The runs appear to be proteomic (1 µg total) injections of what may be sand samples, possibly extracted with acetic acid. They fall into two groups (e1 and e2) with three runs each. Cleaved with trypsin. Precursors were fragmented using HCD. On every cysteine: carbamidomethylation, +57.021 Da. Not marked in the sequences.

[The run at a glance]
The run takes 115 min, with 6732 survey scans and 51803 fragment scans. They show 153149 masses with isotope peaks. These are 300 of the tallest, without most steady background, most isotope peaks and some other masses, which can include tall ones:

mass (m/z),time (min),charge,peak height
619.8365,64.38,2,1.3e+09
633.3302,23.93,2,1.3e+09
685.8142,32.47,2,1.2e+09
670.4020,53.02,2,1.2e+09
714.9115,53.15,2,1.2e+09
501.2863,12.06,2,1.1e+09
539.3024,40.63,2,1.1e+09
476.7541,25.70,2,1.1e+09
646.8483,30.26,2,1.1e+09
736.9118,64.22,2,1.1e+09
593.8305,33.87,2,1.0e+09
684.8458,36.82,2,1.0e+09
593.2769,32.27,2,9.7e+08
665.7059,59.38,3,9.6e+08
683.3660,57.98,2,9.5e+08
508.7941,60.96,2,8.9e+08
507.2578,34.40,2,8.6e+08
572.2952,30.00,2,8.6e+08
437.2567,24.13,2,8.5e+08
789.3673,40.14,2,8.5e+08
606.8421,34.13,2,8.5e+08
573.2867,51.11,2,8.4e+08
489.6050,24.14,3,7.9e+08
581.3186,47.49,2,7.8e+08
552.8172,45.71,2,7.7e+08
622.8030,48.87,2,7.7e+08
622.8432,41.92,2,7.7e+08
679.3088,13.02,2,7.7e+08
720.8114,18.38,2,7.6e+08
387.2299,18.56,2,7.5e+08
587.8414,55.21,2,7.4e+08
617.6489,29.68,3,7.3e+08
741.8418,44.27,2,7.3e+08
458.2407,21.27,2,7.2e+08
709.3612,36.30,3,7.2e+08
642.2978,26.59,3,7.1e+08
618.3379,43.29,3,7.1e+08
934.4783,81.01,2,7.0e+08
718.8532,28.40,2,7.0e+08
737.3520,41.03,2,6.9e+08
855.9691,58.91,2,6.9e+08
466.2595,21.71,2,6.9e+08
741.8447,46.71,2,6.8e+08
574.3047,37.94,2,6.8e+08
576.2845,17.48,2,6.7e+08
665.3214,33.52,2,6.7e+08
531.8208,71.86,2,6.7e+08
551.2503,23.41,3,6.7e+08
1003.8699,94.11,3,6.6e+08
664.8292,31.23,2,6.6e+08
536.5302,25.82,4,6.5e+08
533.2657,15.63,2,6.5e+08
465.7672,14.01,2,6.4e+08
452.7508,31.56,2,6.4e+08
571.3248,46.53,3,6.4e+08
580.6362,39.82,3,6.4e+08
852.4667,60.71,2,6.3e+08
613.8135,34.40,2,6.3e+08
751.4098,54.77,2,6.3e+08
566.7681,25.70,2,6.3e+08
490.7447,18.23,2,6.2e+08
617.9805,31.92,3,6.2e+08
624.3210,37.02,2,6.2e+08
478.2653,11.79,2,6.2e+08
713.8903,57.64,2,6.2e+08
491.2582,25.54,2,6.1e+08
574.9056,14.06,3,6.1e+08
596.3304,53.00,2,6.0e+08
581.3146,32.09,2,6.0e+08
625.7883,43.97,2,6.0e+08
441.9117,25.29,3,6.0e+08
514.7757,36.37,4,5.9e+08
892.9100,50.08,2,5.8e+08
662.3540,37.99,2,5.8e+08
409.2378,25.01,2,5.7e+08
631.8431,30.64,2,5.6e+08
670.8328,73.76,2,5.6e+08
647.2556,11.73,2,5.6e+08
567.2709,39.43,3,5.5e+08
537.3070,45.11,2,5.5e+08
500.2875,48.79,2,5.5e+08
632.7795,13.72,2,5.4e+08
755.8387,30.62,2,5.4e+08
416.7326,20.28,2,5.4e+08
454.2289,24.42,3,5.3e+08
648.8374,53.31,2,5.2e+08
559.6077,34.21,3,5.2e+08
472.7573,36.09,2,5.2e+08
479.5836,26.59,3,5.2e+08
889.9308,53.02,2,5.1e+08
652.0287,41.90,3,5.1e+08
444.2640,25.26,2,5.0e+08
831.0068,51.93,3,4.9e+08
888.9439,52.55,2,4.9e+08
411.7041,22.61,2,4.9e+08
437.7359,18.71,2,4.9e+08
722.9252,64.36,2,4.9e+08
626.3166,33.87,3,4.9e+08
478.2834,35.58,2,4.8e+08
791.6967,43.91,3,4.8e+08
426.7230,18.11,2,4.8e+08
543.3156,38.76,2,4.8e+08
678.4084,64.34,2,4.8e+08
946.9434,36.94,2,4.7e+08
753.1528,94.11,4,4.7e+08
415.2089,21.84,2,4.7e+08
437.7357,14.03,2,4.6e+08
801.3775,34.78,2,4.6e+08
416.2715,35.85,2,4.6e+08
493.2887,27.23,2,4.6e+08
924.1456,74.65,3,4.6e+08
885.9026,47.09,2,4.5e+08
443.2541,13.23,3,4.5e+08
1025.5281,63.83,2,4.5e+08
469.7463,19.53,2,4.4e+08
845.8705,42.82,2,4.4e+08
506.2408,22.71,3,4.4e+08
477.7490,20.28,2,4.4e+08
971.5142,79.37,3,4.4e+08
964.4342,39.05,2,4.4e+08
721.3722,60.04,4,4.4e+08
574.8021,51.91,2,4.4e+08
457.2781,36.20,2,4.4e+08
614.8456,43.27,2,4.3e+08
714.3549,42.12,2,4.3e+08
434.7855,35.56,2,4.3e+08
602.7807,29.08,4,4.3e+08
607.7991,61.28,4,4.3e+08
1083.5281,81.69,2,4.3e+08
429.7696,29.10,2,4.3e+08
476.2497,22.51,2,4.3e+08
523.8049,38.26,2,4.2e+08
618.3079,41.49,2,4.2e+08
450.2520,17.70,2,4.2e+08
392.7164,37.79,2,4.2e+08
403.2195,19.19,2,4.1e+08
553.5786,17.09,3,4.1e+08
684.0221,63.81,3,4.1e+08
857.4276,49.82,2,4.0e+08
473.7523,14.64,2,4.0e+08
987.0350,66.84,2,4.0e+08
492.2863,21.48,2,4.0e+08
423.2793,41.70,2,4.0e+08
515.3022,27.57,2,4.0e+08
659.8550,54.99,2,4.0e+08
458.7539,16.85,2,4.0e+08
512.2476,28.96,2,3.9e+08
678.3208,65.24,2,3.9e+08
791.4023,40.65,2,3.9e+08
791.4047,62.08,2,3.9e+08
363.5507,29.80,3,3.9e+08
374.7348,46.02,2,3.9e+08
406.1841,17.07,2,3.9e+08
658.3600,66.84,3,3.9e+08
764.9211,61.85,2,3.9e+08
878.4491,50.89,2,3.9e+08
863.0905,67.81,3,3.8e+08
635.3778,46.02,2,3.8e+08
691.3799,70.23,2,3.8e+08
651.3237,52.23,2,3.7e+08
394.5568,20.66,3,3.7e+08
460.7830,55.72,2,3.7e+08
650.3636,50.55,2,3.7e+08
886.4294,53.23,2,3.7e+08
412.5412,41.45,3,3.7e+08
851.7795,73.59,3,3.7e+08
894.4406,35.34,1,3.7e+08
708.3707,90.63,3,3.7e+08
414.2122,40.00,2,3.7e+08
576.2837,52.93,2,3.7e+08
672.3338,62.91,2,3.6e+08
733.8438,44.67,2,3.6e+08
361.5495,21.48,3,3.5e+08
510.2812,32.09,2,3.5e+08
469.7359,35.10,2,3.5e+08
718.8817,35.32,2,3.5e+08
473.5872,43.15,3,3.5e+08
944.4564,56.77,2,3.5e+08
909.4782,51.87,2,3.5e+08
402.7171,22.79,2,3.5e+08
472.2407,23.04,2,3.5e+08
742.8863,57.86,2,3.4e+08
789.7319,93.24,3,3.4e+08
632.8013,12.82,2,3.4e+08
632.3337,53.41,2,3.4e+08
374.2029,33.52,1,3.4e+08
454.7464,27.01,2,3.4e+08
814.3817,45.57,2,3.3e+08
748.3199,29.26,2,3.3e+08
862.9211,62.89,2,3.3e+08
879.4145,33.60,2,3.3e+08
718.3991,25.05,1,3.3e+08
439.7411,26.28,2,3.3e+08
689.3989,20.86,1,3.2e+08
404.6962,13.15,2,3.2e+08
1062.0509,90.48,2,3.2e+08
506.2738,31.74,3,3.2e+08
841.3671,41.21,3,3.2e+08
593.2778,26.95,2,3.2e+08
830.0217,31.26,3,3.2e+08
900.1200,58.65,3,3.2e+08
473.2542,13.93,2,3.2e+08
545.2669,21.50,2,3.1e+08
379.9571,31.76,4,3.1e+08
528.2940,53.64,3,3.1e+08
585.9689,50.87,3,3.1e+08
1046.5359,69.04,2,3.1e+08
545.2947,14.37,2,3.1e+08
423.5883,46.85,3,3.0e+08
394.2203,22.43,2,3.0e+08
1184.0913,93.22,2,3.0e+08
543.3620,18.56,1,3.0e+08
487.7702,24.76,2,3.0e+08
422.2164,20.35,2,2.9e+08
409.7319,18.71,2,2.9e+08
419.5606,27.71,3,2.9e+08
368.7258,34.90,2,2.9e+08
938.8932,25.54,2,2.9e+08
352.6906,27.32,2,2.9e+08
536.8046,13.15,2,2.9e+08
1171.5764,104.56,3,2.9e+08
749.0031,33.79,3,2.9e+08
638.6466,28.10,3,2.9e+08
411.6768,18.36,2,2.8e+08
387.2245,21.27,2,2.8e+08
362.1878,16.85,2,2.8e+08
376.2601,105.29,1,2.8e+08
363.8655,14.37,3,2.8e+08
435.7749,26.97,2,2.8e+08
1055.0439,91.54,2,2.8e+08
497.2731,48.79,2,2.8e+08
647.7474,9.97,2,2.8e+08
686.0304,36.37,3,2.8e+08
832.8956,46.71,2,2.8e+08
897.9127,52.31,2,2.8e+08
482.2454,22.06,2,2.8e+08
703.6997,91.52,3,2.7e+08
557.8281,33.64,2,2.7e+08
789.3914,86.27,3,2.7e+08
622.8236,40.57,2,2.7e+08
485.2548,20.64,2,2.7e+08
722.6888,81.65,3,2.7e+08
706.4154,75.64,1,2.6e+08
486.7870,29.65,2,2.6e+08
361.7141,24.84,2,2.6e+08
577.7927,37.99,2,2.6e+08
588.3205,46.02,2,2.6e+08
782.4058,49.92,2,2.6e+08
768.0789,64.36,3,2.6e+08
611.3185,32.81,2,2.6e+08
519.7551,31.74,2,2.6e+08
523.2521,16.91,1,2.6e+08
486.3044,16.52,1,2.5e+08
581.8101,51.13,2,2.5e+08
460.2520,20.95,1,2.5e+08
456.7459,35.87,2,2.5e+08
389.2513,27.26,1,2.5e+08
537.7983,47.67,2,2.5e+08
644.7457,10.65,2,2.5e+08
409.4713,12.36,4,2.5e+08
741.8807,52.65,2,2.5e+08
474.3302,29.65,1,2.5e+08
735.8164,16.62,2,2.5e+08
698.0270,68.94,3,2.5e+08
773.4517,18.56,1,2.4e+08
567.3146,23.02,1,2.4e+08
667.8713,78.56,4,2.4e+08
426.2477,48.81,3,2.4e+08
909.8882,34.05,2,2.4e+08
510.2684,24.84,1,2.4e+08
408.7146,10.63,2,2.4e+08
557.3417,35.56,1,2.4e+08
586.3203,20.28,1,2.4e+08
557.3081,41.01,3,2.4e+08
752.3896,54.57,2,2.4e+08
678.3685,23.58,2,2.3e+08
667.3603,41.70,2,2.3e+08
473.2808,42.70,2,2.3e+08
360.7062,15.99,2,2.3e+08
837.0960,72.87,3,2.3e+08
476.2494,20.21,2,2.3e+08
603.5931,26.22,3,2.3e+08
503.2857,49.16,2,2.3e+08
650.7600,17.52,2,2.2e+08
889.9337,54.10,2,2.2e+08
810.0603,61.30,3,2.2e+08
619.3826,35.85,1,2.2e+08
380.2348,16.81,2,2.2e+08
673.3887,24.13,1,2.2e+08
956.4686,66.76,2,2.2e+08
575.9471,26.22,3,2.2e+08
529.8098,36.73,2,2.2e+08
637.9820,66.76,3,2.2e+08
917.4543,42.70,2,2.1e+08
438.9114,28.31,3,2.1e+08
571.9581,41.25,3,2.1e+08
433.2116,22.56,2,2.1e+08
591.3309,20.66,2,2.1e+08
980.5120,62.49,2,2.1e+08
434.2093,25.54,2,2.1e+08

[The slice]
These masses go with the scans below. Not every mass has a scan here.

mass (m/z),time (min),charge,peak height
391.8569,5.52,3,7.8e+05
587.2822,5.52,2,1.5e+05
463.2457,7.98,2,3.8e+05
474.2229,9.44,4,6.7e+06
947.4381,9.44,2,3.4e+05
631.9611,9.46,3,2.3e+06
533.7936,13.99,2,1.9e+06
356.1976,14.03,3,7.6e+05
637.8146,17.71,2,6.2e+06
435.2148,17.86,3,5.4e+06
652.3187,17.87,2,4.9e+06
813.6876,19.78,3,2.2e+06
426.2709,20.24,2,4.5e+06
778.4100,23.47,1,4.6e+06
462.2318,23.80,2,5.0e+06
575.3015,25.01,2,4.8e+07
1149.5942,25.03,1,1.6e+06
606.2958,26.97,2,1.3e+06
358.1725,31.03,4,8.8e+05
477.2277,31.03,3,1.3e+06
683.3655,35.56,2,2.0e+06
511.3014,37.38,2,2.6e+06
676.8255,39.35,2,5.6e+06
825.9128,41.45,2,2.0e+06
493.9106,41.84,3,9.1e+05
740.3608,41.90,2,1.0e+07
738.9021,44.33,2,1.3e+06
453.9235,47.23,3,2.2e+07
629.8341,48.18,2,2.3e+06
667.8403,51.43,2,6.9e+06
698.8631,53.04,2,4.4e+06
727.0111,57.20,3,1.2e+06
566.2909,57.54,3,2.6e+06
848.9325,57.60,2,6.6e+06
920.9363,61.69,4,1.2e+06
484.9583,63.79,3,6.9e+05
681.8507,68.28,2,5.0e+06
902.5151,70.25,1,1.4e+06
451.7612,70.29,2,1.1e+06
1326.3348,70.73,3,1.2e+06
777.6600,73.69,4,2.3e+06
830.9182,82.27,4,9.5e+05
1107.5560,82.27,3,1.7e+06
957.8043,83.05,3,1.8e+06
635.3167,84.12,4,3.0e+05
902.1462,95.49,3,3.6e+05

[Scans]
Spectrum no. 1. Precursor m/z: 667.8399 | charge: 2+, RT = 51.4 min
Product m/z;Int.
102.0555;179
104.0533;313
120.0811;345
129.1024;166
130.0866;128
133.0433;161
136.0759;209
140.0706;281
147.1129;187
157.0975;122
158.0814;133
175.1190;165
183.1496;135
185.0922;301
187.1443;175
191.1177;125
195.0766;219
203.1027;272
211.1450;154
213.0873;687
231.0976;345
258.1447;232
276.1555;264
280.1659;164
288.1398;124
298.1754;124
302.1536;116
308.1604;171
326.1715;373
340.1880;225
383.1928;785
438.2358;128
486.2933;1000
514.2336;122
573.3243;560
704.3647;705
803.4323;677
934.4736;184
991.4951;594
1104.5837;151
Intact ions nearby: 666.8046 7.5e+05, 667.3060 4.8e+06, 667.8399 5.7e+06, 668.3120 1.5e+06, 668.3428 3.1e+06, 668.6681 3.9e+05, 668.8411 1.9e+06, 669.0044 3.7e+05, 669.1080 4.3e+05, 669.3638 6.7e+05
Possible identities:
  ETLGMVMSPLEK (confidence 0.99)
Labelled peaks:
147.1129,y1
276.1555,y2
486.2933,y4
573.3243,y5
704.3647,y6
803.4323,y7
934.4736,y8
991.4951,y9
1104.5837,y10
231.0976,b2
129.1024,y1-18
130.0866,y1-17
258.1447,y2-18
213.0873,b2-18
326.1715,b3-18
383.1928,b4-18
514.2336,b5-18
102.0555,a1
203.1027,a2
157.0975,SP-28 internal
183.1496,PL-28 internal
185.0922,SP internal
211.1450,PL internal
280.1659,SPL-18 internal
288.1398,GMV internal
298.1754,SPL internal
302.1536,LGM internal
340.1880,PLE internal
104.0533,immonium M

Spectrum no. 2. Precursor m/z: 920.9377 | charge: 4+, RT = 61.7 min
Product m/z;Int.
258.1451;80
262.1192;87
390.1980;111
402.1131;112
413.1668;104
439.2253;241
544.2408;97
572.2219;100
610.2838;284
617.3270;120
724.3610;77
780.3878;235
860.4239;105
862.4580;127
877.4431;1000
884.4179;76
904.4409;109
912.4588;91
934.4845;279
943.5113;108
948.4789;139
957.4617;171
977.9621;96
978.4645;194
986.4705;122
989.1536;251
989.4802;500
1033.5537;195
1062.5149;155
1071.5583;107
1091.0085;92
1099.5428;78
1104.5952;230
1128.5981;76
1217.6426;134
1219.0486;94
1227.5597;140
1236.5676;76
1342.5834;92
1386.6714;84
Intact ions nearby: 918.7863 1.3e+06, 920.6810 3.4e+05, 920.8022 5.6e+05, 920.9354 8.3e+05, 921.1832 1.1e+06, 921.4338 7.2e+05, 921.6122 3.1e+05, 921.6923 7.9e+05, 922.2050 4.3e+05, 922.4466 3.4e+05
Possible identities:
  QADFVFVSHANAVHAFTEPEADSFNAPGIGYNEK picked at isotope +1 (confidence 0.60)
Labelled peaks:
390.1980,y3
610.2838,y5
780.3878,y7
877.4431,y8
439.2253,y8^2
948.4789,y9
1062.5149,y10
1386.6714,b13
986.4705,b18^2
258.1451,y2-18
860.4239,y8-17
544.2408,b5-17
977.9621,b18-17^2
1091.0085,b20-17^2
1227.5597,b23-17^2
262.1192,FN internal
413.1668,PEAD internal
978.4645,b18-17^2 M+1

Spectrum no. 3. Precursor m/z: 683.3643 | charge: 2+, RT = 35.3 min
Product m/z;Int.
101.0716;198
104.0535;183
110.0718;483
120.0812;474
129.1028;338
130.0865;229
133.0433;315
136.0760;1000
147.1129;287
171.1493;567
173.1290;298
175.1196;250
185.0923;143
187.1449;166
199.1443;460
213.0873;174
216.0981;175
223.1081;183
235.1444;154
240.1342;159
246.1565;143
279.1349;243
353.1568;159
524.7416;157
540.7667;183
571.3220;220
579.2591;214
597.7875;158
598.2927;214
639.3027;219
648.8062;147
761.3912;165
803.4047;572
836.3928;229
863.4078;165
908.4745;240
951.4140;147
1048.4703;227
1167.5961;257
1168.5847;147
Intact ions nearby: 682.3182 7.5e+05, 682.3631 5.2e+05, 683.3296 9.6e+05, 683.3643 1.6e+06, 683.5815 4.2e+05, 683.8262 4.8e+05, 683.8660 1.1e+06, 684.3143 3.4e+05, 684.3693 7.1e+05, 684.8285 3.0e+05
Possible identities:
  VVATSPTSIDTFK (confidence 0.90)
Labelled peaks:
147.1129,y1
908.4745,y8
1167.5961,y11
199.1443,b2
129.1028,y1-18
130.0865,y1-17
171.1493,a2
120.0812,immonium F

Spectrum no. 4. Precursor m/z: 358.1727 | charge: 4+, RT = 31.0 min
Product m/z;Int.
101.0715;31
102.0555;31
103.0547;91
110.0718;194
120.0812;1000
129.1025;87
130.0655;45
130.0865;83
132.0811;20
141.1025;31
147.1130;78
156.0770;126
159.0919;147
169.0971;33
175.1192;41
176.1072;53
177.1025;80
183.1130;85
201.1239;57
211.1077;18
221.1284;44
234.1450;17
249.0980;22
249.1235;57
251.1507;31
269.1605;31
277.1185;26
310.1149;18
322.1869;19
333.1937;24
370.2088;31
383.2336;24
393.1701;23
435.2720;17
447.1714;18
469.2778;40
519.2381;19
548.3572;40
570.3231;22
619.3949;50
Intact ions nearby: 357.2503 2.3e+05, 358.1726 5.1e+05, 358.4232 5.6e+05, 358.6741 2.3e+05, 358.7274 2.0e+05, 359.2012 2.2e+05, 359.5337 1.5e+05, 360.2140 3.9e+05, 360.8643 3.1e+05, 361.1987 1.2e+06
Possible identities:
  FEVQHHGDFWK (confidence 0.90)
Labelled peaks:
147.1130,y1
333.1937,y2
277.1185,b2
129.1025,y1-18
130.0865,y1-17
519.2381,y8-17^2
249.1235,a2
310.1149,HGD internal
447.1714,HHGD internal
101.0715,immonium Q
102.0555,immonium E
110.0718,immonium H
120.0812,immonium F
159.0919,immonium W

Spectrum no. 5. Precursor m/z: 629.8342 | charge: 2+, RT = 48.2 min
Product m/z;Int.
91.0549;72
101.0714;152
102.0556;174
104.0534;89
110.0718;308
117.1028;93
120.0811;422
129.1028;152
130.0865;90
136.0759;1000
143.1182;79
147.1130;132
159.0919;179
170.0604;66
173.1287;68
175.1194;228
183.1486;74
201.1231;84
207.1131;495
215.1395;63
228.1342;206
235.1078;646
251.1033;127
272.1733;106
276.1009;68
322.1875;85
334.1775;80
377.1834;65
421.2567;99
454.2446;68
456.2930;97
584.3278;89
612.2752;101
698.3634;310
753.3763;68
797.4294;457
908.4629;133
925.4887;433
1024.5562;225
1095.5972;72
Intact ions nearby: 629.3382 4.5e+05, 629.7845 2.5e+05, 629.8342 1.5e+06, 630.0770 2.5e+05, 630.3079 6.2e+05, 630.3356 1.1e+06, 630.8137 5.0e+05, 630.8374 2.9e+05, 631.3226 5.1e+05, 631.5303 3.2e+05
Possible identities:
  YAVQVNYVFR (confidence 0.99)
Labelled peaks:
175.1194,y1
322.1875,y2
421.2567,y3
698.3634,y5
797.4294,y6
925.4887,y7
1024.5562,y8
1095.5972,y9
235.1078,b2
334.1775,b3
908.4629,y7-17
207.1131,a2
228.1342,VQ internal
377.1834,VNY internal
101.0714,immonium Q
120.0811,immonium F
136.0759,immonium Y

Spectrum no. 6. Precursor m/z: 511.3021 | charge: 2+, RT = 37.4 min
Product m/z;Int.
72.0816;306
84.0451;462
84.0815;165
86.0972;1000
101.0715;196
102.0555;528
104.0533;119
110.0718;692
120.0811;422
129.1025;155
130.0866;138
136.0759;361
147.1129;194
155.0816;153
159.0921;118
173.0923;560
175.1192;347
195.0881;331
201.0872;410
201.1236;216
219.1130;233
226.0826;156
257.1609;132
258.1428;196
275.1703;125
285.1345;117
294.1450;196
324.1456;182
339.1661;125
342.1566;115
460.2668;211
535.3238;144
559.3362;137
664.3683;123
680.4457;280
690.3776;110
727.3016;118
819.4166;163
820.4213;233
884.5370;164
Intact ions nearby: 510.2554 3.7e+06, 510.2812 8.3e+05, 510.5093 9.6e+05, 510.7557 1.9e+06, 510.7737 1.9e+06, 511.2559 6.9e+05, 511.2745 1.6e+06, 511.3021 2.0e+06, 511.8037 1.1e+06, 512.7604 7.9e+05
Possible identities:
  HGFPVPVLR (confidence 0.98)
Labelled peaks:
175.1192,y1
680.4457,y6
884.5370,y8
195.0881,b2
342.1566,b3
324.1456,b3-18
72.0816,immonium V
86.0972,immonium L/I
110.0718,immonium H
120.0811,immonium F

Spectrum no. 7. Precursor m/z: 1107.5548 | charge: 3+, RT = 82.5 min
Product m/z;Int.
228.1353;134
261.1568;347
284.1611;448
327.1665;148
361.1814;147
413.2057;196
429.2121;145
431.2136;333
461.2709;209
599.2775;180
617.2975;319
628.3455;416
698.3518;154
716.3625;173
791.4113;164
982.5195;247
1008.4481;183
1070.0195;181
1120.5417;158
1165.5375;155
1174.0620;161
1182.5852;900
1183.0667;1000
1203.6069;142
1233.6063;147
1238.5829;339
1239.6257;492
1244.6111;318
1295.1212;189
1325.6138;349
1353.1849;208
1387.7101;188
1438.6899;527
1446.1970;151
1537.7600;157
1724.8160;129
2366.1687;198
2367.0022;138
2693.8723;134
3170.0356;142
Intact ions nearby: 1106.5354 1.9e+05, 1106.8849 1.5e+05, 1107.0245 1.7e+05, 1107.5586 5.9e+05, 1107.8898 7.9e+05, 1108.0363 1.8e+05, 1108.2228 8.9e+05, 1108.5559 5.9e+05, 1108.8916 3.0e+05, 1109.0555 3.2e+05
Possible identities:
  STLEWVQLPQTVEEGEHIFDGSTLYTVNK (confidence 0.90)
Labelled peaks:
261.1568,y2
461.2709,y4
982.5195,y9
1244.6111,y11
1070.0195,y19^2
1182.5852,y21^2
431.2136,b4
617.2975,b5
716.3625,b6
1174.0620,y21-17^2
284.1611,b3-18
413.2057,b4-18
599.2775,b5-18
698.3518,b6-18
327.1665,PQT internal
429.2121,LEW internal

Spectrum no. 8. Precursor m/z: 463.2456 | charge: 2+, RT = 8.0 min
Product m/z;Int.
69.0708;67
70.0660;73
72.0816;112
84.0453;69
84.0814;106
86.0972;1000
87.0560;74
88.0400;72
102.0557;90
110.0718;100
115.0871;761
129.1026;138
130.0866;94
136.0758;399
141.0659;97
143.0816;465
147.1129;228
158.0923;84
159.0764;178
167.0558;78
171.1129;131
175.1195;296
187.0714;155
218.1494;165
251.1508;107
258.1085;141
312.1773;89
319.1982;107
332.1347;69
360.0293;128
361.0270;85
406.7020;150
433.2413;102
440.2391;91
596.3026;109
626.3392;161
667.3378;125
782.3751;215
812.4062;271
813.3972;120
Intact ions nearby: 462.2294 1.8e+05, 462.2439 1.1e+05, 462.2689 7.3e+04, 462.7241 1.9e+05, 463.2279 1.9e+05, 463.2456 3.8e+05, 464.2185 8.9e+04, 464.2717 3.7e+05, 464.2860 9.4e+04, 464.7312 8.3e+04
Possible identities:
  IGESVQHR (confidence 0.99)
Labelled peaks:
175.1195,y1
312.1773,y2
440.2391,y3
626.3392,y5
812.4062,y7
406.7020,y7^2
171.1129,b2
158.0923,y1-17
596.3026,b6-18
72.0816,immonium V
84.0453,immonium E-18
86.0972,immonium L/I
102.0557,immonium E
110.0718,immonium H
Probably mixed in: AADAYNTAK (2+), giving b2 143.0816, y1 147.1129, y2 218.1494, b3 258.1085, y3 319.1982, y4 433.2413, y7 782.3751

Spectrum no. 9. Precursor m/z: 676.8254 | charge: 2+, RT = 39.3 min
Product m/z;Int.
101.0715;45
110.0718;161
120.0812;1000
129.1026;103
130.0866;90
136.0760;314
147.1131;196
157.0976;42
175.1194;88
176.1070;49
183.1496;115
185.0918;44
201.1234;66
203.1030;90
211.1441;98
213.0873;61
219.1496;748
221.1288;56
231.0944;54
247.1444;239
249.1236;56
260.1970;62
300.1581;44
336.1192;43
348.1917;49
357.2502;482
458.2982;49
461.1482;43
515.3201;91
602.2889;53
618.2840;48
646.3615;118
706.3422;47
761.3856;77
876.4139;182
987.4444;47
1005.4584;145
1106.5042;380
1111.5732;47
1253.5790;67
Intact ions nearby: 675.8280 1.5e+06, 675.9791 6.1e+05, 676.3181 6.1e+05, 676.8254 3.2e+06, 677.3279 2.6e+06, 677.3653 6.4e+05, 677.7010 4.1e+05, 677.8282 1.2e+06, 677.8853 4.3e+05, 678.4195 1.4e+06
Possible identities:
  VFTEDDMGTPLK (confidence 0.99)
Labelled peaks:
147.1131,y1
260.1970,y2
357.2502,y3
458.2982,y4
515.3201,y5
646.3615,y6
761.3856,y7
876.4139,y8
1005.4584,y9
1106.5042,y10
1253.5790,y11
247.1444,b2
348.1917,b3
129.1026,y1-18
130.0866,y1-17
987.4444,y9-18
618.2840,y11-18^2
219.1496,a2
183.1496,PL-28 internal
211.1441,PL internal
221.1288,FT-28 internal
249.1236,FT internal
120.0812,immonium F

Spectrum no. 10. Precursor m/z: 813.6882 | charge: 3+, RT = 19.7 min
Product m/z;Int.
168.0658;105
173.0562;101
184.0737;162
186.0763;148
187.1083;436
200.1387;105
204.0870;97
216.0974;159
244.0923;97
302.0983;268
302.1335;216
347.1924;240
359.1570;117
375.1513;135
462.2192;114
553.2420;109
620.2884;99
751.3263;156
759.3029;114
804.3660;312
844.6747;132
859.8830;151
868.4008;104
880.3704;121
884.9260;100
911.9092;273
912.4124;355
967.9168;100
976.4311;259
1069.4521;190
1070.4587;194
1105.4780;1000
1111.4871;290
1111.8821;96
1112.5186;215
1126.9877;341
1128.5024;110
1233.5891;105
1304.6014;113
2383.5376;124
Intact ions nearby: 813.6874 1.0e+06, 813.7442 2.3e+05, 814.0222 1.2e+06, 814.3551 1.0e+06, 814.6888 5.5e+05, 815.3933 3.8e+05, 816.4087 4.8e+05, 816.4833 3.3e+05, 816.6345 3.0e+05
Possible identities:
  SVDGEESQSTDAKPQEMSADAEK (confidence 0.99)
Labelled peaks:
347.1924,y3
462.2192,y4
620.2884,y6
751.3263,y7
880.3704,y8
1105.4780,y10
553.2420,y10^2
1233.5891,y11
1304.6014,y12
804.3660,y15^2
868.4008,y16^2
911.9092,y17^2
976.4311,y18^2
1069.4521,y20^2
1126.9877,y21^2
187.1083,b2
302.1335,b3
359.1570,b4
859.8830,y16-17^2
967.9168,y18-17^2
173.0562,DG internal
200.1387,AK internal
216.0974,SQ internal
302.0983,DGE internal
375.1513,STDA internal
912.4124,y17^2 M+1

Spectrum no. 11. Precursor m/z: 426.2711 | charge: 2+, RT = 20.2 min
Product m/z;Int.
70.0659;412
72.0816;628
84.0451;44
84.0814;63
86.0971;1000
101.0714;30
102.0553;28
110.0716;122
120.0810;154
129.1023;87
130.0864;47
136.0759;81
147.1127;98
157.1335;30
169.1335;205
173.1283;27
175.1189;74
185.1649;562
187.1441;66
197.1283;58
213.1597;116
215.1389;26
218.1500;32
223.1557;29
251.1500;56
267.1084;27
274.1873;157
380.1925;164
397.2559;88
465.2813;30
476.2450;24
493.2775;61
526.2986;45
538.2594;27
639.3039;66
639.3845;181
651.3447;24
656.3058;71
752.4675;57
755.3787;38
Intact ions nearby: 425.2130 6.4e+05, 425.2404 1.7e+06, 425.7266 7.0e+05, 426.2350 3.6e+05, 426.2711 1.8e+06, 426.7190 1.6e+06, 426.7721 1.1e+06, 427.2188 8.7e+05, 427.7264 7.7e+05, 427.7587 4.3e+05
Possible identities:
  VILEHLK (confidence 0.98)
Labelled peaks:
147.1127,y1
397.2559,y3
526.2986,y4
639.3845,y5
752.4675,y6
213.1597,b2
129.1023,y1-18
130.0864,y1-17
185.1649,a2
223.1557,HL-28 internal
251.1500,HL internal
267.1084,EH internal
380.1925,LEH internal
493.2775,ILEH internal
72.0816,immonium V
84.0451,immonium E-18
84.0814,immonium K-17
86.0971,immonium L/I
102.0553,immonium E
110.0716,immonium H

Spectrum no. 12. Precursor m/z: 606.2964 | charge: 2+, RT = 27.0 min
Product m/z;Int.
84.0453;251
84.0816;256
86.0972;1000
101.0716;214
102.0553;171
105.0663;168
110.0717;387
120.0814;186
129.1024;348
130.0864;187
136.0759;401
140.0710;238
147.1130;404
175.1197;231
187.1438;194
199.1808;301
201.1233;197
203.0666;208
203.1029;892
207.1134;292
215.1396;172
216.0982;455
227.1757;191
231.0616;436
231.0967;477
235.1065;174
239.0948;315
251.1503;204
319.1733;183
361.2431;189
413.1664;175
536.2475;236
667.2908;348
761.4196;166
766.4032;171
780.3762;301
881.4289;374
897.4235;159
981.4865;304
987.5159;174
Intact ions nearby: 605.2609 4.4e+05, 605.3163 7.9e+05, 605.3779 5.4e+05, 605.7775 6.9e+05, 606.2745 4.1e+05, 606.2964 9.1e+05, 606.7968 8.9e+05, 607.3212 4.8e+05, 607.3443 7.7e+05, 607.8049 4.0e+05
Possible identities:
  TETNFEETIK (confidence 0.90)
Labelled peaks:
147.1130,y1
361.2431,y3
766.4032,y6
981.4865,y8
231.0967,b2
129.1024,y1-18
130.0864,y1-17
203.1029,a2
84.0453,immonium E-18
84.0816,immonium K-17
86.0972,immonium L/I
102.0553,immonium E
120.0814,immonium F

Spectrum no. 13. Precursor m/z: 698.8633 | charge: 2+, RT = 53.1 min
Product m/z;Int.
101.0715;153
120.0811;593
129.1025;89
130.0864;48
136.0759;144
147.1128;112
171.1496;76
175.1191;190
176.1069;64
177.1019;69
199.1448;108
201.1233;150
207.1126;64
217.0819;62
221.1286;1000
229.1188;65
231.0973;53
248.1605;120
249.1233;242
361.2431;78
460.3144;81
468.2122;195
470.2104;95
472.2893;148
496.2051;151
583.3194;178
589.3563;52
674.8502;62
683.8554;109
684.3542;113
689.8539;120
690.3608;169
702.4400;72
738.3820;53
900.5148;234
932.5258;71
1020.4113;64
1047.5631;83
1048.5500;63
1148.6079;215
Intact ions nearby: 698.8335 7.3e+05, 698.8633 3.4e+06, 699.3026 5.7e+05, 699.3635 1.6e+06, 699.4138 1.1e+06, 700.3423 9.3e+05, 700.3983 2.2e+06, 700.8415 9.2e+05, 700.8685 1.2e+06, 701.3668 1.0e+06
Possible identities:
  TFTDTELEVLTK (confidence 0.99)
Labelled peaks:
147.1128,y1
248.1605,y2
361.2431,y3
460.3144,y4
589.3563,y5
702.4400,y6
932.5258,y8
1047.5631,y9
1148.6079,y10
249.1233,b2
129.1025,y1-18
130.0864,y1-17
221.1286,a2
689.8539,precursor-18^2
201.1233,EV-28 internal
217.0819,TD internal
229.1188,EV internal
231.0973,TE internal
120.0811,immonium F
690.3608,precursor-18^2 M+1

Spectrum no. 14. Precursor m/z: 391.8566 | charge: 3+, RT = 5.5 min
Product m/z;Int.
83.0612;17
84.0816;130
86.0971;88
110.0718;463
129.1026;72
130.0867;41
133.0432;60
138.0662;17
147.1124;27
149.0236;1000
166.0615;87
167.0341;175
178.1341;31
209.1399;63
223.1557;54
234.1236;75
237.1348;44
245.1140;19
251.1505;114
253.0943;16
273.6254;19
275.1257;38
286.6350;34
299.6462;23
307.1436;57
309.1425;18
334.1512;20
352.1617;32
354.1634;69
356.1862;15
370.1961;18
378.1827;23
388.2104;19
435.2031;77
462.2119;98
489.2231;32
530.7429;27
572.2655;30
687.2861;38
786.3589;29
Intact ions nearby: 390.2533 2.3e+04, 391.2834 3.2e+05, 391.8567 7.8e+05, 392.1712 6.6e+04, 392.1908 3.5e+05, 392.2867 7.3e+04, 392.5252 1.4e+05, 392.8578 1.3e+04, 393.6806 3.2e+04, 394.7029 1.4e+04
Possible identities:
  LHHVDHGACK (confidence 0.99)
Labelled peaks:
147.1124,y1
307.1436,y2
378.1827,y3
435.2031,y4
572.2655,y5
286.6350,y5^2
687.2861,y6
786.3589,y7
462.2119,y8^2
530.7429,y9^2
354.1634,y9^3
251.1505,b2
388.2104,b3
129.1026,y1-18
130.0867,y1-17
370.1961,b3-18
223.1557,a2
352.1617,HVD internal
489.2231,HHVD internal
84.0816,immonium K-17
86.0971,immonium L/I
110.0718,immonium H
133.0432,immonium C(cam)

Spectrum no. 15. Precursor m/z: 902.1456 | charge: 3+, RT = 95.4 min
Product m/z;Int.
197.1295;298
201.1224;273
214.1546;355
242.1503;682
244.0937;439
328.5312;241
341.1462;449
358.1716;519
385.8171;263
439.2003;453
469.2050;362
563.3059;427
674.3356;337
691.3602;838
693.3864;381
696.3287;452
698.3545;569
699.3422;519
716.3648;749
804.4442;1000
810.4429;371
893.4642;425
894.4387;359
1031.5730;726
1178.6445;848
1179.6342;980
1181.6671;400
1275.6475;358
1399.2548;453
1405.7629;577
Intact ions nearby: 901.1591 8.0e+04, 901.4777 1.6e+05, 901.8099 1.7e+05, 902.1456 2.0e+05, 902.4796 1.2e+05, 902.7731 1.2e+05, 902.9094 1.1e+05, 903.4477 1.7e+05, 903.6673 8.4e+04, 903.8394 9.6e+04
Possible identities:
  QIMTLEPQDQLNIFNLLQSELSK picked at isotope +2 (confidence 0.90)
Labelled peaks:
563.3059,y5
691.3602,y6
804.4442,y7
1031.5730,y9
1178.6445,y10
1405.7629,y12
242.1503,b2
716.3648,b6
674.3356,y6-17
698.3545,b6-18
699.3422,b6-17
214.1546,a2
201.1224,LS internal
244.0937,QD internal
341.1462,PQD internal
469.2050,PQDQ internal
696.3287,PQDQLN internal

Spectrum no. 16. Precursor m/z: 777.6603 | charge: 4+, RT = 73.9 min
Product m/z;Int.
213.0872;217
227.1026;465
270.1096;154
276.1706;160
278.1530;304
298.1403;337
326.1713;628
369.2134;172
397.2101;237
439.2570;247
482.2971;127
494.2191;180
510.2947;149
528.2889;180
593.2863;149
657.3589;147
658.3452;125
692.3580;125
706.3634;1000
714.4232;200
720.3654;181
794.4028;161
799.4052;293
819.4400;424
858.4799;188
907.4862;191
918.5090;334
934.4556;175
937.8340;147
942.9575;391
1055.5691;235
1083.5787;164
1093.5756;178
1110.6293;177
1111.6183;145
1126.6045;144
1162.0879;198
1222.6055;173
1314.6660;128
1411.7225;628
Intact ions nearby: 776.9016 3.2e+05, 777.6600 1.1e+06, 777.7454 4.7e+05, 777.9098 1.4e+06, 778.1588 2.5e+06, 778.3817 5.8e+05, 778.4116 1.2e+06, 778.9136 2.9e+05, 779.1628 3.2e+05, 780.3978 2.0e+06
Possible identities:
  APEVLFKPDLIGTEWPGMAHVVNQSIMK (confidence 0.99)
Labelled peaks:
278.1530,y2
720.3654,y6
819.4400,y7
918.5090,y8
1055.5691,y9
528.2889,y9^2
1126.6045,y10
1314.6660,y12
1411.7225,y13
706.3634,y13^2
799.4052,y14^2
942.9575,y17^2
1162.0879,y21^2
298.1403,b3
397.2101,b4
510.2947,b5
657.3589,b6
1110.6293,b10
934.4556,y17-17^2
369.2134,a4
482.2971,a5
213.0872,PD internal
227.1026,PE internal
276.1706,FK internal
326.1713,PEV internal
439.2570,PEVL internal
494.2191,PGMAH internal
593.2863,PGMAHV internal
714.4232,PEVLFK internal

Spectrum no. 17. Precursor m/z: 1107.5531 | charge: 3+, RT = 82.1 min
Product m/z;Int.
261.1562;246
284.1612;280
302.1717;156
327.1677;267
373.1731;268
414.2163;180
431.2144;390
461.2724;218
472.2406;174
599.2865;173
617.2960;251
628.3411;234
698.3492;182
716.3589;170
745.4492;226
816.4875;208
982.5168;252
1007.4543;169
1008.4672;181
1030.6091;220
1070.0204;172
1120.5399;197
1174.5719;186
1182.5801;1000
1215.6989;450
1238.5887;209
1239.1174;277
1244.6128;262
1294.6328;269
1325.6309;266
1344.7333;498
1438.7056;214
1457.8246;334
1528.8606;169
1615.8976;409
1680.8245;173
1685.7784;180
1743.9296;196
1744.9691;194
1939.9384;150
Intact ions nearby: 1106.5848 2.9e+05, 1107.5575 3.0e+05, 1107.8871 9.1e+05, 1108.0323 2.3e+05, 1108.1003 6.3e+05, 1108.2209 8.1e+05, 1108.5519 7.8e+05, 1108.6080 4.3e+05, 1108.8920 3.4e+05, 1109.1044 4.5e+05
The same precursor as scan 7 and at about the same time. Recurring here: scan 7's b5, b6, y2, y4, y9, y11, y19^2 and y21^2.
Possible identities:
  STLEWVQLPQTVEEGEHIFDGSTLYTVNK (confidence 0.90)
Labelled peaks:
261.1562,y2
461.2724,y4
982.5168,y9
1244.6128,y11
1680.8245,y15
1070.0204,y19^2
1182.5801,y21^2
1239.1174,y22^2
302.1717,b3
431.2144,b4
617.2960,b5
716.3589,b6
1294.6328,y23-17^2
284.1612,b3-18
599.2865,b5-18
698.3492,b6-18
327.1677,PQT internal
414.2163,WVQ internal
Probably mixed in: VDSAVQSALEGQTLASLLEGVK (2+), giving b4 373.1731, b5 472.2406, y7 745.4492, y8 816.4875, y10 1030.6091, y12 1215.6989, y13 1344.7333, y14 1457.8246, y15 1528.8606, y16 1615.8976

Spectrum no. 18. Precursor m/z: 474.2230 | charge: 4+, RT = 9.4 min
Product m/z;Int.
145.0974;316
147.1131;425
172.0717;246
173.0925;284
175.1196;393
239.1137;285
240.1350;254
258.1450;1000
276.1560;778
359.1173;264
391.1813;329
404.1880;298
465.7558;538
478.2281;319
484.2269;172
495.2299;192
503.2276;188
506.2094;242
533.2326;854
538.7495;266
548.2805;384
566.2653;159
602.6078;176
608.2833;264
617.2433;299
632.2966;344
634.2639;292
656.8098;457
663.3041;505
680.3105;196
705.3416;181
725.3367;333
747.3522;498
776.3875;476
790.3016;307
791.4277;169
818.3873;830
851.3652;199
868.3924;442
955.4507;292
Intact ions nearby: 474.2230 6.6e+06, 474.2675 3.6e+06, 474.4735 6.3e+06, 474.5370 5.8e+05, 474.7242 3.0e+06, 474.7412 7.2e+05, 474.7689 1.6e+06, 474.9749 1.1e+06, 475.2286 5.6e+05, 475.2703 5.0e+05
Possible identities:
  AGNTTHSGNVHAIQDDEK (confidence 0.99)
Labelled peaks:
147.1131,y1
276.1560,y2
391.1813,y3
506.2094,y4
634.2639,y5
747.3522,y6
818.3873,y7
955.4507,y8
478.2281,y8^2
656.8098,y12^2
725.3367,y13^2
608.2833,y17^3
538.7495,b11^2
258.1450,y2-18
617.2433,y5-17
172.0717,GN internal
239.1137,TH internal
359.1173,QDD internal

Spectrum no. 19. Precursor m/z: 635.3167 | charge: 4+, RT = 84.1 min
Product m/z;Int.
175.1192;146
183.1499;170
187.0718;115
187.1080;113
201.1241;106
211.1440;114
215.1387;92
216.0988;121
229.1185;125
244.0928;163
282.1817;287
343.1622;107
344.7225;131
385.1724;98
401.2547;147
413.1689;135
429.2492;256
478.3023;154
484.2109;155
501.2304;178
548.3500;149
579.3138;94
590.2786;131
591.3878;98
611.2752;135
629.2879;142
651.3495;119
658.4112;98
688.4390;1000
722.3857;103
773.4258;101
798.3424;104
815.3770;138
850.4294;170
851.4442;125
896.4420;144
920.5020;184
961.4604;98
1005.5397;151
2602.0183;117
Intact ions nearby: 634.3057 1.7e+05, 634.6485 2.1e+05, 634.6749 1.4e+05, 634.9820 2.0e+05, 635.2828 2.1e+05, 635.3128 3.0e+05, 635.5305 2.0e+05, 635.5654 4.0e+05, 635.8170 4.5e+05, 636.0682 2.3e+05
Possible identities:
  QSDVAQWEVNEAFSCVPLAFIK (confidence 0.90)
Labelled peaks:
478.3023,y4
591.3878,y5
688.4390,y6
344.7225,y6^2
216.0988,b2
501.2304,b5
629.2879,b6
815.3770,b7
413.1689,b4-17
611.2752,b6-18
798.3424,b7-17
282.1817,PLA internal
343.1622,EVN internal
429.2492,PLAF internal

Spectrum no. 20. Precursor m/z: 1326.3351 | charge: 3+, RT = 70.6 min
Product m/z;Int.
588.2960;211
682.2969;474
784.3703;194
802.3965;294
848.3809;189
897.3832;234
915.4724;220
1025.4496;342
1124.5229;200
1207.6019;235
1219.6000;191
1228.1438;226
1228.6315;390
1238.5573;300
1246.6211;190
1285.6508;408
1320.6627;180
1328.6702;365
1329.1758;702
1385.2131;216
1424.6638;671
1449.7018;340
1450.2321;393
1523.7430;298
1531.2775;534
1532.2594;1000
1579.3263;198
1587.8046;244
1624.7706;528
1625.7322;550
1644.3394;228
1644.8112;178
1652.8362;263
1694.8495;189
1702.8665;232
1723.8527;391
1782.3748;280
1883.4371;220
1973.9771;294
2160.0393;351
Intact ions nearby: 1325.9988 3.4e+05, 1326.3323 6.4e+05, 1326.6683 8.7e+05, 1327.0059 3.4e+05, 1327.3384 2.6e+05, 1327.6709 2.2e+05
Possible identities:
  IVDSGTTQLYEISNPVVGEHLVTVVSNVQNTPCSYR picked at isotope +1 (confidence 0.90)
Labelled peaks:
682.2969,y5
897.3832,y7
1025.4496,y8
1124.5229,y9
1238.5573,y10
1424.6638,y12
1523.7430,y13
1624.7706,y14
1723.8527,y15
1973.9771,y17
2160.0393,y19
1228.1438,y22^2
1328.6702,y24^2
1385.2131,y25^2
1449.7018,y26^2
1531.2775,y27^2
1587.8046,y28^2
802.3965,b8
915.4724,b9
1207.6019,b11
1320.6627,b12
1219.6000,y22-17^2
784.3703,b8-18
1329.1758,y24^2 M+1

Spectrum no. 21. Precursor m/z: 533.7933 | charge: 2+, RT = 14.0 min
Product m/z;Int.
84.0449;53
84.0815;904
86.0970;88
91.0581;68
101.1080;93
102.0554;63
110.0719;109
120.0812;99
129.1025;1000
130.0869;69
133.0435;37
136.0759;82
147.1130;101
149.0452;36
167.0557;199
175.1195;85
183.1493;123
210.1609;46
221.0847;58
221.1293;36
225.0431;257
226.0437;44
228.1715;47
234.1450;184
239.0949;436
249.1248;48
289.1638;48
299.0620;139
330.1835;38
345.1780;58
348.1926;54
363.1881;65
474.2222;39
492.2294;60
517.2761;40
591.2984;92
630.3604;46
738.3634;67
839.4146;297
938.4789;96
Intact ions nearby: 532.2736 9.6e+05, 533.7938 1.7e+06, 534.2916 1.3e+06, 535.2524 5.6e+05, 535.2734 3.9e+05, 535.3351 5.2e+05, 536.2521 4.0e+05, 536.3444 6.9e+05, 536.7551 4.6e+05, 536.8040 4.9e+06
Possible identities:
  KVTFVEESK (confidence 0.99)
Labelled peaks:
147.1130,y1
234.1450,y2
363.1881,y3
492.2294,y4
591.2984,y5
738.3634,y6
839.4146,y7
938.4789,y8
228.1715,b2
129.1025,y1-18
130.0869,y1-17
345.1780,y3-18
474.2222,y4-18
210.1609,b2-18
101.1080,a1
330.1835,VTF-18 internal
348.1926,VTF internal
84.0449,immonium E-18
84.0815,immonium K-17
102.0554,immonium E
120.0812,immonium F

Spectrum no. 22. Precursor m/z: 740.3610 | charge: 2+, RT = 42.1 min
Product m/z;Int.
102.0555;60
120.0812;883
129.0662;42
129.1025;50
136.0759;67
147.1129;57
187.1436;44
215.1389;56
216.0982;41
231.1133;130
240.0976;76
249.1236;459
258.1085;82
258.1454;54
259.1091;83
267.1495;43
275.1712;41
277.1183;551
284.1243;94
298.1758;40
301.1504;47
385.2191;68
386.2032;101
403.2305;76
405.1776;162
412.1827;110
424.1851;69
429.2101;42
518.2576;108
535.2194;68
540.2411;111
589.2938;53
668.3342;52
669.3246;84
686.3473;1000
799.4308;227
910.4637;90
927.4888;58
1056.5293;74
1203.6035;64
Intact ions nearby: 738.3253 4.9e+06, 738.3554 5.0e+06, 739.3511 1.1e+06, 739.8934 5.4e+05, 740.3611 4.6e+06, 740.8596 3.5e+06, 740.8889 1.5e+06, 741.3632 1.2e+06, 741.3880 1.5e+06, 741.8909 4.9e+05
Possible identities:
  EFFEQLPADQQK (confidence 0.99)
Labelled peaks:
147.1129,y1
275.1712,y2
403.2305,y3
518.2576,y4
589.2938,y5
686.3473,y6
799.4308,y7
927.4888,y8
1056.5293,y9
1203.6035,y10
277.1183,b2
424.1851,b3
129.1025,y1-18
258.1454,y2-17
385.2191,y3-18
386.2032,y3-17
668.3342,y6-18
669.3246,y6-17
910.4637,y8-17
259.1091,b2-18
535.2194,b4-18
102.0555,a1
249.1236,a2
240.0976,EQ-18 internal
258.1085,EQ internal
284.1243,PAD internal
405.1776,FEQ internal
412.1827,PADQ internal
540.2411,PADQQ internal
120.0812,immonium F

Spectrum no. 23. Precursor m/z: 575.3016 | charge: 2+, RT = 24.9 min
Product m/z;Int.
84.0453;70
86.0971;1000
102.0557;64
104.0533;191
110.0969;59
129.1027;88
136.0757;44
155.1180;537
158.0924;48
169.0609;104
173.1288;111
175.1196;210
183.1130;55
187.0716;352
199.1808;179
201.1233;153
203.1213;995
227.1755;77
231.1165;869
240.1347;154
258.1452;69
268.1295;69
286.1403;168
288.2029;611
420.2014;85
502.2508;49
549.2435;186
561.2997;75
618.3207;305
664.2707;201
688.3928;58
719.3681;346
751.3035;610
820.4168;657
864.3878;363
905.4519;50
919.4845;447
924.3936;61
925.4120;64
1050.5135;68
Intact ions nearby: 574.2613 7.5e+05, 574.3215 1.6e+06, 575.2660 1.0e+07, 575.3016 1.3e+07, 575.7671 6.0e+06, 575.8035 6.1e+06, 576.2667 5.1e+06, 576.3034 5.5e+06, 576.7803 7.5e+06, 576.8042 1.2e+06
Possible identities:
  VMVTTGGTDLR (confidence 0.99)
Labelled peaks:
175.1196,y1
288.2029,y2
561.2997,y5
618.3207,y6
719.3681,y7
820.4168,y8
919.4845,y9
231.1165,b2
158.0924,y1-17
203.1213,a2
173.1288,VT-28 internal
183.1130,VT-18 internal
201.1233,VT internal
86.0971,immonium L/I
104.0533,immonium M
Probably mixed in: EGVLSDENMR (2+), giving b2 187.0716, b3 286.1403, y3 420.2014, y4 549.2435, y5 664.2707, y6 751.3035, y7 864.3878

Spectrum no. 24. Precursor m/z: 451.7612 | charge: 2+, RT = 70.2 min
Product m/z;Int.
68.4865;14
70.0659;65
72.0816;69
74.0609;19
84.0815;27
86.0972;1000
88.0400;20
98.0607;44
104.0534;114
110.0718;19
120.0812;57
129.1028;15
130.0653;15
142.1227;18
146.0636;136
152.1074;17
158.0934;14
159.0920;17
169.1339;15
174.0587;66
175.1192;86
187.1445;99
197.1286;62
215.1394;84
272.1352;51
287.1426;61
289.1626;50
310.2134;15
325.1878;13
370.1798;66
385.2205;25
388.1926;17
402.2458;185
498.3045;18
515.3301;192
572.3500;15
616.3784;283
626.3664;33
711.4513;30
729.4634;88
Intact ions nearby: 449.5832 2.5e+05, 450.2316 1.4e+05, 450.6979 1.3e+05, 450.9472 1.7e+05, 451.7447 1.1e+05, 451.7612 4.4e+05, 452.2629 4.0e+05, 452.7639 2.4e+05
Possible identities:
  [+42.0106]-MLTLLNR (confidence 0.99)
Labelled peaks:
175.1192,y1
289.1626,y2
402.2458,y3
515.3301,y4
616.3784,y5
729.4634,y6
174.0587,b1
287.1426,b2
388.1926,b3
158.0934,y1-17
272.1352,y2-17
385.2205,y3-17
498.3045,y4-17
711.4513,y6-18
370.1798,b3-18
146.0636,a1
187.1445,LT-28 internal
197.1286,LT-18 internal
215.1394,LT internal
74.0609,immonium T
86.0972,immonium L/I
104.0534,immonium M

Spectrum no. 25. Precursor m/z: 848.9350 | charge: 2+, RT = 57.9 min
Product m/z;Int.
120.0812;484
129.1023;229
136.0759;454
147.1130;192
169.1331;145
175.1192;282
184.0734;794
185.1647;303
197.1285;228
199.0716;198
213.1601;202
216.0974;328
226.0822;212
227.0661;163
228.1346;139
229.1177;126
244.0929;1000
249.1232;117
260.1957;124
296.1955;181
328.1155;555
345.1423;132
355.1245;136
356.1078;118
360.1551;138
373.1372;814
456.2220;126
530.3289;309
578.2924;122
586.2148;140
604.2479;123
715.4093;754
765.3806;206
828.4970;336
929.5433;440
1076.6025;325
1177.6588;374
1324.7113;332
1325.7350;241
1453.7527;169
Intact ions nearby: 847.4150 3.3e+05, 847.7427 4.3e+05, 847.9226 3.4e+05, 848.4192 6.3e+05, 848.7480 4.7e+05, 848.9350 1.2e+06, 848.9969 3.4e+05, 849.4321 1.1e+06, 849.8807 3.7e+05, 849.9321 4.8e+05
Possible identities:
  NEEFTFTLGQGNVIK (confidence 0.99)
Labelled peaks:
147.1130,y1
260.1957,y2
530.3289,y5
715.4093,y7
828.4970,y8
929.5433,y9
1076.6025,y10
1177.6588,y11
1324.7113,y12
1453.7527,y13
244.0929,b2
373.1372,b3
129.1023,y1-18
226.0822,b2-18
227.0661,b2-17
355.1245,b3-18
356.1078,b3-17
216.0974,a2
345.1423,a3
185.1647,VI-28 internal
213.1601,VI internal
249.1232,FT internal
120.0812,immonium F

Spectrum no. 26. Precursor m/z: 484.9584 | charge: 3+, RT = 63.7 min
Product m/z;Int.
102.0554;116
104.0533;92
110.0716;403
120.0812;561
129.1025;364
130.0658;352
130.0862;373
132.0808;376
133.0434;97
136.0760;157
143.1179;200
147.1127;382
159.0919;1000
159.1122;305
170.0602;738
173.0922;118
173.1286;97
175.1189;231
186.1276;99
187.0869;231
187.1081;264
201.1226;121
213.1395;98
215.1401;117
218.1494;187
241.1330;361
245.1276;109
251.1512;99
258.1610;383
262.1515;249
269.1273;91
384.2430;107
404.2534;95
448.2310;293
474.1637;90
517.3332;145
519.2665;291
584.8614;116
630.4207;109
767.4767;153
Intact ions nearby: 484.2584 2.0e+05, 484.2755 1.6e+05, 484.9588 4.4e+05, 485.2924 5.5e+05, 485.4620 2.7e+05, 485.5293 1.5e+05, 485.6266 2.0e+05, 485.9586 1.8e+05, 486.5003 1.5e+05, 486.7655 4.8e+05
Possible identities:
  WVSVLTHLISVAK (confidence 0.99)
Labelled peaks:
147.1127,y1
218.1494,y2
159.1122,y3^2
404.2534,y4
517.3332,y5
630.4207,y6
767.4767,y7
384.2430,y7^2
129.1025,y1-18
130.0862,y1-17
201.1226,y2-17
258.1610,a2
110.0716,immonium H
159.0919,immonium W

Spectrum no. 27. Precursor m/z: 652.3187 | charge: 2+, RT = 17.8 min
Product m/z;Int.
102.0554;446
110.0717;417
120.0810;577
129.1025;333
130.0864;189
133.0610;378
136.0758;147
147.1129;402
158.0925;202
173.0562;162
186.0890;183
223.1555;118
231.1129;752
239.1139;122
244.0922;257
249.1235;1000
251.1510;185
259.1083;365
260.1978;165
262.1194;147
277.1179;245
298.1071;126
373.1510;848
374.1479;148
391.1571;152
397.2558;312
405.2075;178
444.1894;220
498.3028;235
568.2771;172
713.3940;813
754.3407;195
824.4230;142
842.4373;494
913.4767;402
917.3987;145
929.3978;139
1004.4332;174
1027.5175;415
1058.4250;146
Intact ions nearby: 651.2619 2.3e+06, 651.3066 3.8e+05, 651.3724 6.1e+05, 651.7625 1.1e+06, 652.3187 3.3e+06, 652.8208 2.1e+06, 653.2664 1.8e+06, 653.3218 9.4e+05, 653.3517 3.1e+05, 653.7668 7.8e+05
Possible identities:
  EFNAESQTHLK (confidence 0.99)
Labelled peaks:
147.1129,y1
260.1978,y2
397.2558,y3
498.3028,y4
713.3940,y6
842.4373,y7
913.4767,y8
1027.5175,y9
277.1179,b2
391.1571,b3
129.1025,y1-18
130.0864,y1-17
824.4230,y7-18
259.1083,b2-18
373.1510,b3-18
444.1894,b4-18
102.0554,a1
249.1235,a2
158.0925,NA-28 internal
186.0890,NA internal
223.1555,HL-28 internal
239.1139,TH internal
251.1510,HL internal
262.1194,FN internal
110.0717,immonium H
120.0810,immonium F
Probably mixed in: DGESYDAYGNSK (2+), giving b2 173.0562, y4 405.2075, y5 568.2771, y7 754.3407, y8 917.3987, y9 1004.4332

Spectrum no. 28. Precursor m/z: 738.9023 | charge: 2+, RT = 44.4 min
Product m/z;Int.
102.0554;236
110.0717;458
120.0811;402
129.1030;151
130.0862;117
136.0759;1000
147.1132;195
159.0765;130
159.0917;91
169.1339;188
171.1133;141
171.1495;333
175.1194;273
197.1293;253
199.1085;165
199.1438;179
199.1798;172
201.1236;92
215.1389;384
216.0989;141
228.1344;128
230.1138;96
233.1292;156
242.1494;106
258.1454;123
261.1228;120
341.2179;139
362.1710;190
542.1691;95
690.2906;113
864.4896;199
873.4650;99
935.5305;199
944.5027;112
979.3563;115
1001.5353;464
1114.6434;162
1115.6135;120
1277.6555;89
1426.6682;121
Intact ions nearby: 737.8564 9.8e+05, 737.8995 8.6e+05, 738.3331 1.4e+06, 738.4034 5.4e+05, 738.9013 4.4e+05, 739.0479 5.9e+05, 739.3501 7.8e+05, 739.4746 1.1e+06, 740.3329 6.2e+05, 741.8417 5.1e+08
Possible identities:
  TPYLGATINEIQR picked at isotope +1 (confidence 0.99)
Labelled peaks:
175.1194,y1
873.4650,y7
944.5027,y8
1001.5353,y9
1114.6434,y10
199.1085,b2
362.1710,b3
171.1133,a2
230.1138,GAT internal
242.1494,LGA internal
102.0554,immonium E
136.0759,immonium Y

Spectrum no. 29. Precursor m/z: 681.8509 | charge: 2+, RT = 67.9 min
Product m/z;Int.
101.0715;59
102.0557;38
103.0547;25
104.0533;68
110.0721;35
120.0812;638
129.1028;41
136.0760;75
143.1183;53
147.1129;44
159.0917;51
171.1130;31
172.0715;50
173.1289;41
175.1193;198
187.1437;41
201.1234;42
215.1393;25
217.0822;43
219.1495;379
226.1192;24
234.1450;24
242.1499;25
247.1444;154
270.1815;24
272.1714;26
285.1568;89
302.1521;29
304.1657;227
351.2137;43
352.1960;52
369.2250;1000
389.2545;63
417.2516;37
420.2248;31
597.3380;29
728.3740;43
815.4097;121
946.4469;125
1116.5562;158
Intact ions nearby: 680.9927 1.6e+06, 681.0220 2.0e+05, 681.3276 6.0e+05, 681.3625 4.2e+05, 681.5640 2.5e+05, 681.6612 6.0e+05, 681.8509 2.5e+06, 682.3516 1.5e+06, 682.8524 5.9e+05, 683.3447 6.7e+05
Possible identities:
  FVGLMSMIDPPR (confidence 0.99)
Labelled peaks:
175.1193,y1
272.1714,y2
369.2250,y3
597.3380,y5
728.3740,y6
815.4097,y7
946.4469,y8
1116.5562,y10
247.1444,b2
304.1657,b3
417.2516,b4
351.2137,y3-18
352.1960,y3-17
219.1495,a2
389.2545,a4
143.1183,GL-28 internal
171.1130,GL internal
270.1815,VGL internal
302.1521,GLM internal
104.0533,immonium M
120.0812,immonium F

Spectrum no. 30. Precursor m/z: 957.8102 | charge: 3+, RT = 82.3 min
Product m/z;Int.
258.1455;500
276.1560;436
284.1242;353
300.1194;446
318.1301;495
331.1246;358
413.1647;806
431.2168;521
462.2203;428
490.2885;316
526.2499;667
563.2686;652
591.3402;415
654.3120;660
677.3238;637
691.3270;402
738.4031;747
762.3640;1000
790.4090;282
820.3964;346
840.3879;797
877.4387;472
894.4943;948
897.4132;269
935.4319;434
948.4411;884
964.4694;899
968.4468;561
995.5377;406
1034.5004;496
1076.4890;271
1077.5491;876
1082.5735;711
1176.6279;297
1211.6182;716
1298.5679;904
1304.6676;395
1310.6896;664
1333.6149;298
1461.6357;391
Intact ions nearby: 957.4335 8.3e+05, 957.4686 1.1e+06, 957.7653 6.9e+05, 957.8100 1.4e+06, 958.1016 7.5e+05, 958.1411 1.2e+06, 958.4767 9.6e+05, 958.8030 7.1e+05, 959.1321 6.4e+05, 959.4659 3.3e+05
Possible identities: no peptide assigned

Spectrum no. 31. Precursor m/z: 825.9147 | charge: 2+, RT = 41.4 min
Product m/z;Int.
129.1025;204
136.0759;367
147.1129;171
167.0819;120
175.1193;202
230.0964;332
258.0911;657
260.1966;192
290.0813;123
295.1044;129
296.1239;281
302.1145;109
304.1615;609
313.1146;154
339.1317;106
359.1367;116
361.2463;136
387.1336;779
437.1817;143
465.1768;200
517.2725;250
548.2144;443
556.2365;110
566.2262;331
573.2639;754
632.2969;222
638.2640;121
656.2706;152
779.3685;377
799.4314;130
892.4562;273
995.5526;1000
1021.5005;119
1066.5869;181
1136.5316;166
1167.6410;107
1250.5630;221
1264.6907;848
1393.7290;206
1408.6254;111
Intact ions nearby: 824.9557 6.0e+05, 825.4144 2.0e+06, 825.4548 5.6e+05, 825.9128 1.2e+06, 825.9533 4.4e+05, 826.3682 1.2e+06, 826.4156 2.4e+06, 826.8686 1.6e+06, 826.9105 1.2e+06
Possible identities:
  PCEPTAPVLIPGDER (confidence 0.99)
Labelled peaks:
175.1193,y1
304.1615,y2
573.2639,y5
799.4314,y7
995.5526,y9
1066.5869,y10
1167.6410,y11
1264.6907,y12
1393.7290,y13
258.0911,b2
387.1336,b3
656.2706,b6
556.2365,y5-17
638.2640,b6-18
230.0964,a2
359.1367,a3
290.0813,CE internal

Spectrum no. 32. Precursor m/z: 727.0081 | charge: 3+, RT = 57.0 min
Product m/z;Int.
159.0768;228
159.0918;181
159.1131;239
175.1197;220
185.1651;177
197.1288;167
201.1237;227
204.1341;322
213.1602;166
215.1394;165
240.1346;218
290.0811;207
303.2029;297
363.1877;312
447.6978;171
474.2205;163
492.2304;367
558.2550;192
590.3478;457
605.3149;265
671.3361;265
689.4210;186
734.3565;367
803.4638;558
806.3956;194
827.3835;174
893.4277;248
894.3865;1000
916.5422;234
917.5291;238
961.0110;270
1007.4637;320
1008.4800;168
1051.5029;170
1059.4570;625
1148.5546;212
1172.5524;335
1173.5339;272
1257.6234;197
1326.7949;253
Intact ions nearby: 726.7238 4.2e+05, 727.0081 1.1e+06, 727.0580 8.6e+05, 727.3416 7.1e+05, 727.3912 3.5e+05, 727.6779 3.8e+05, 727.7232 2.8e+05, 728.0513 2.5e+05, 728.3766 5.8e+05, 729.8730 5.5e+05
Possible identities:
  KEGDQLSEGDLLCEIETDK (confidence 0.99)
Labelled peaks:
363.1877,y3
492.2304,y4
605.3149,y5
734.3565,y6
894.3865,y7
447.6978,y7^2
1007.4637,y8
558.2550,b5
671.3361,b6
1059.4570,b10
1172.5524,b11
474.2205,y4-18
240.1346,b2-18
201.1237,LS internal
290.0811,CE internal
Probably mixed in: ASVDNNNHPLSIINVSSIVGK (3+), giving b2 159.0768, y2 204.1341, y3 303.2029, y6 590.3478, y7 689.4210, y8 803.4638, y9 916.5422, y13 1326.7949

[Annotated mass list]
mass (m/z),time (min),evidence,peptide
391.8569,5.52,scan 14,LHHVDHGACK
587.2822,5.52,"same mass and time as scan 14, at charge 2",LHHVDHGACK
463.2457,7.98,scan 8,IGESVQHR
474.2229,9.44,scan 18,AGNTTHSGNVHAIQDDEK
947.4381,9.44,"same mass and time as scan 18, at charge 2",AGNTTHSGNVHAIQDDEK
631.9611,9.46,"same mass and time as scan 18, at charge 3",AGNTTHSGNVHAIQDDEK
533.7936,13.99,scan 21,KVTFVEESK
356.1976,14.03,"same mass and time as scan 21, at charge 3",KVTFVEESK
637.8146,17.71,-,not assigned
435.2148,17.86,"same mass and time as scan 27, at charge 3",EFNAESQTHLK
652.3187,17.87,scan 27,EFNAESQTHLK
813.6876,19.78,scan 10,SVDGEESQSTDAKPQEMSADAEK
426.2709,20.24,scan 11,VILEHLK
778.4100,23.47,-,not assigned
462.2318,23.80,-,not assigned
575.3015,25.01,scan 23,VMVTTGGTDLR
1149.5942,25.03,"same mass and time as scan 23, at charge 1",VMVTTGGTDLR
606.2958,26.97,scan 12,TETNFEETIK
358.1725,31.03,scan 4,FEVQHHGDFWK
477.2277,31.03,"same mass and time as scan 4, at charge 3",FEVQHHGDFWK
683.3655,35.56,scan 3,VVATSPTSIDTFK
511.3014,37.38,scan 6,HGFPVPVLR
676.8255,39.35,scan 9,VFTEDDMGTPLK
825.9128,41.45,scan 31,PCEPTAPVLIPGDER
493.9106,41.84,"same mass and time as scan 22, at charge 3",EFFEQLPADQQK
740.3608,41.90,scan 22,EFFEQLPADQQK
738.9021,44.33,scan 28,TPYLGATINEIQR picked at isotope +1
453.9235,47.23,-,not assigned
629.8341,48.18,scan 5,YAVQVNYVFR
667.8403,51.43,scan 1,ETLGMVMSPLEK
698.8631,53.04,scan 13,TFTDTELEVLTK
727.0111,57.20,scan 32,KEGDQLSEGDLLCEIETDK
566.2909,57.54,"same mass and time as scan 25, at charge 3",NEEFTFTLGQGNVIK
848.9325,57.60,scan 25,NEEFTFTLGQGNVIK
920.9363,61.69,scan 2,QADFVFVSHANAVHAFTEPEADSFNAPGIGYNEK picked at isotope +1 (uncertain)
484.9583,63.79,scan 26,WVSVLTHLISVAK
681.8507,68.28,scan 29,FVGLMSMIDPPR
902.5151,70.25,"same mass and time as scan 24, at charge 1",[+42.0106]-MLTLLNR
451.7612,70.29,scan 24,[+42.0106]-MLTLLNR
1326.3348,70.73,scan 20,IVDSGTTQLYEISNPVVGEHLVTVVSNVQNTPCSYR picked at isotope +1
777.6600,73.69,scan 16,APEVLFKPDLIGTEWPGMAHVVNQSIMK
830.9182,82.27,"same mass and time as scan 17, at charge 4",STLEWVQLPQTVEEGEHIFDGSTLYTVNK
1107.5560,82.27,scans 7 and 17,STLEWVQLPQTVEEGEHIFDGSTLYTVNK
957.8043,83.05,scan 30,not assigned
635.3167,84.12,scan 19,QSDVAQWEVNEAFSCVPLAFIK
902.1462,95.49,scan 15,QIMTLEPQDQLNIFNLLQSELSK picked at isotope +2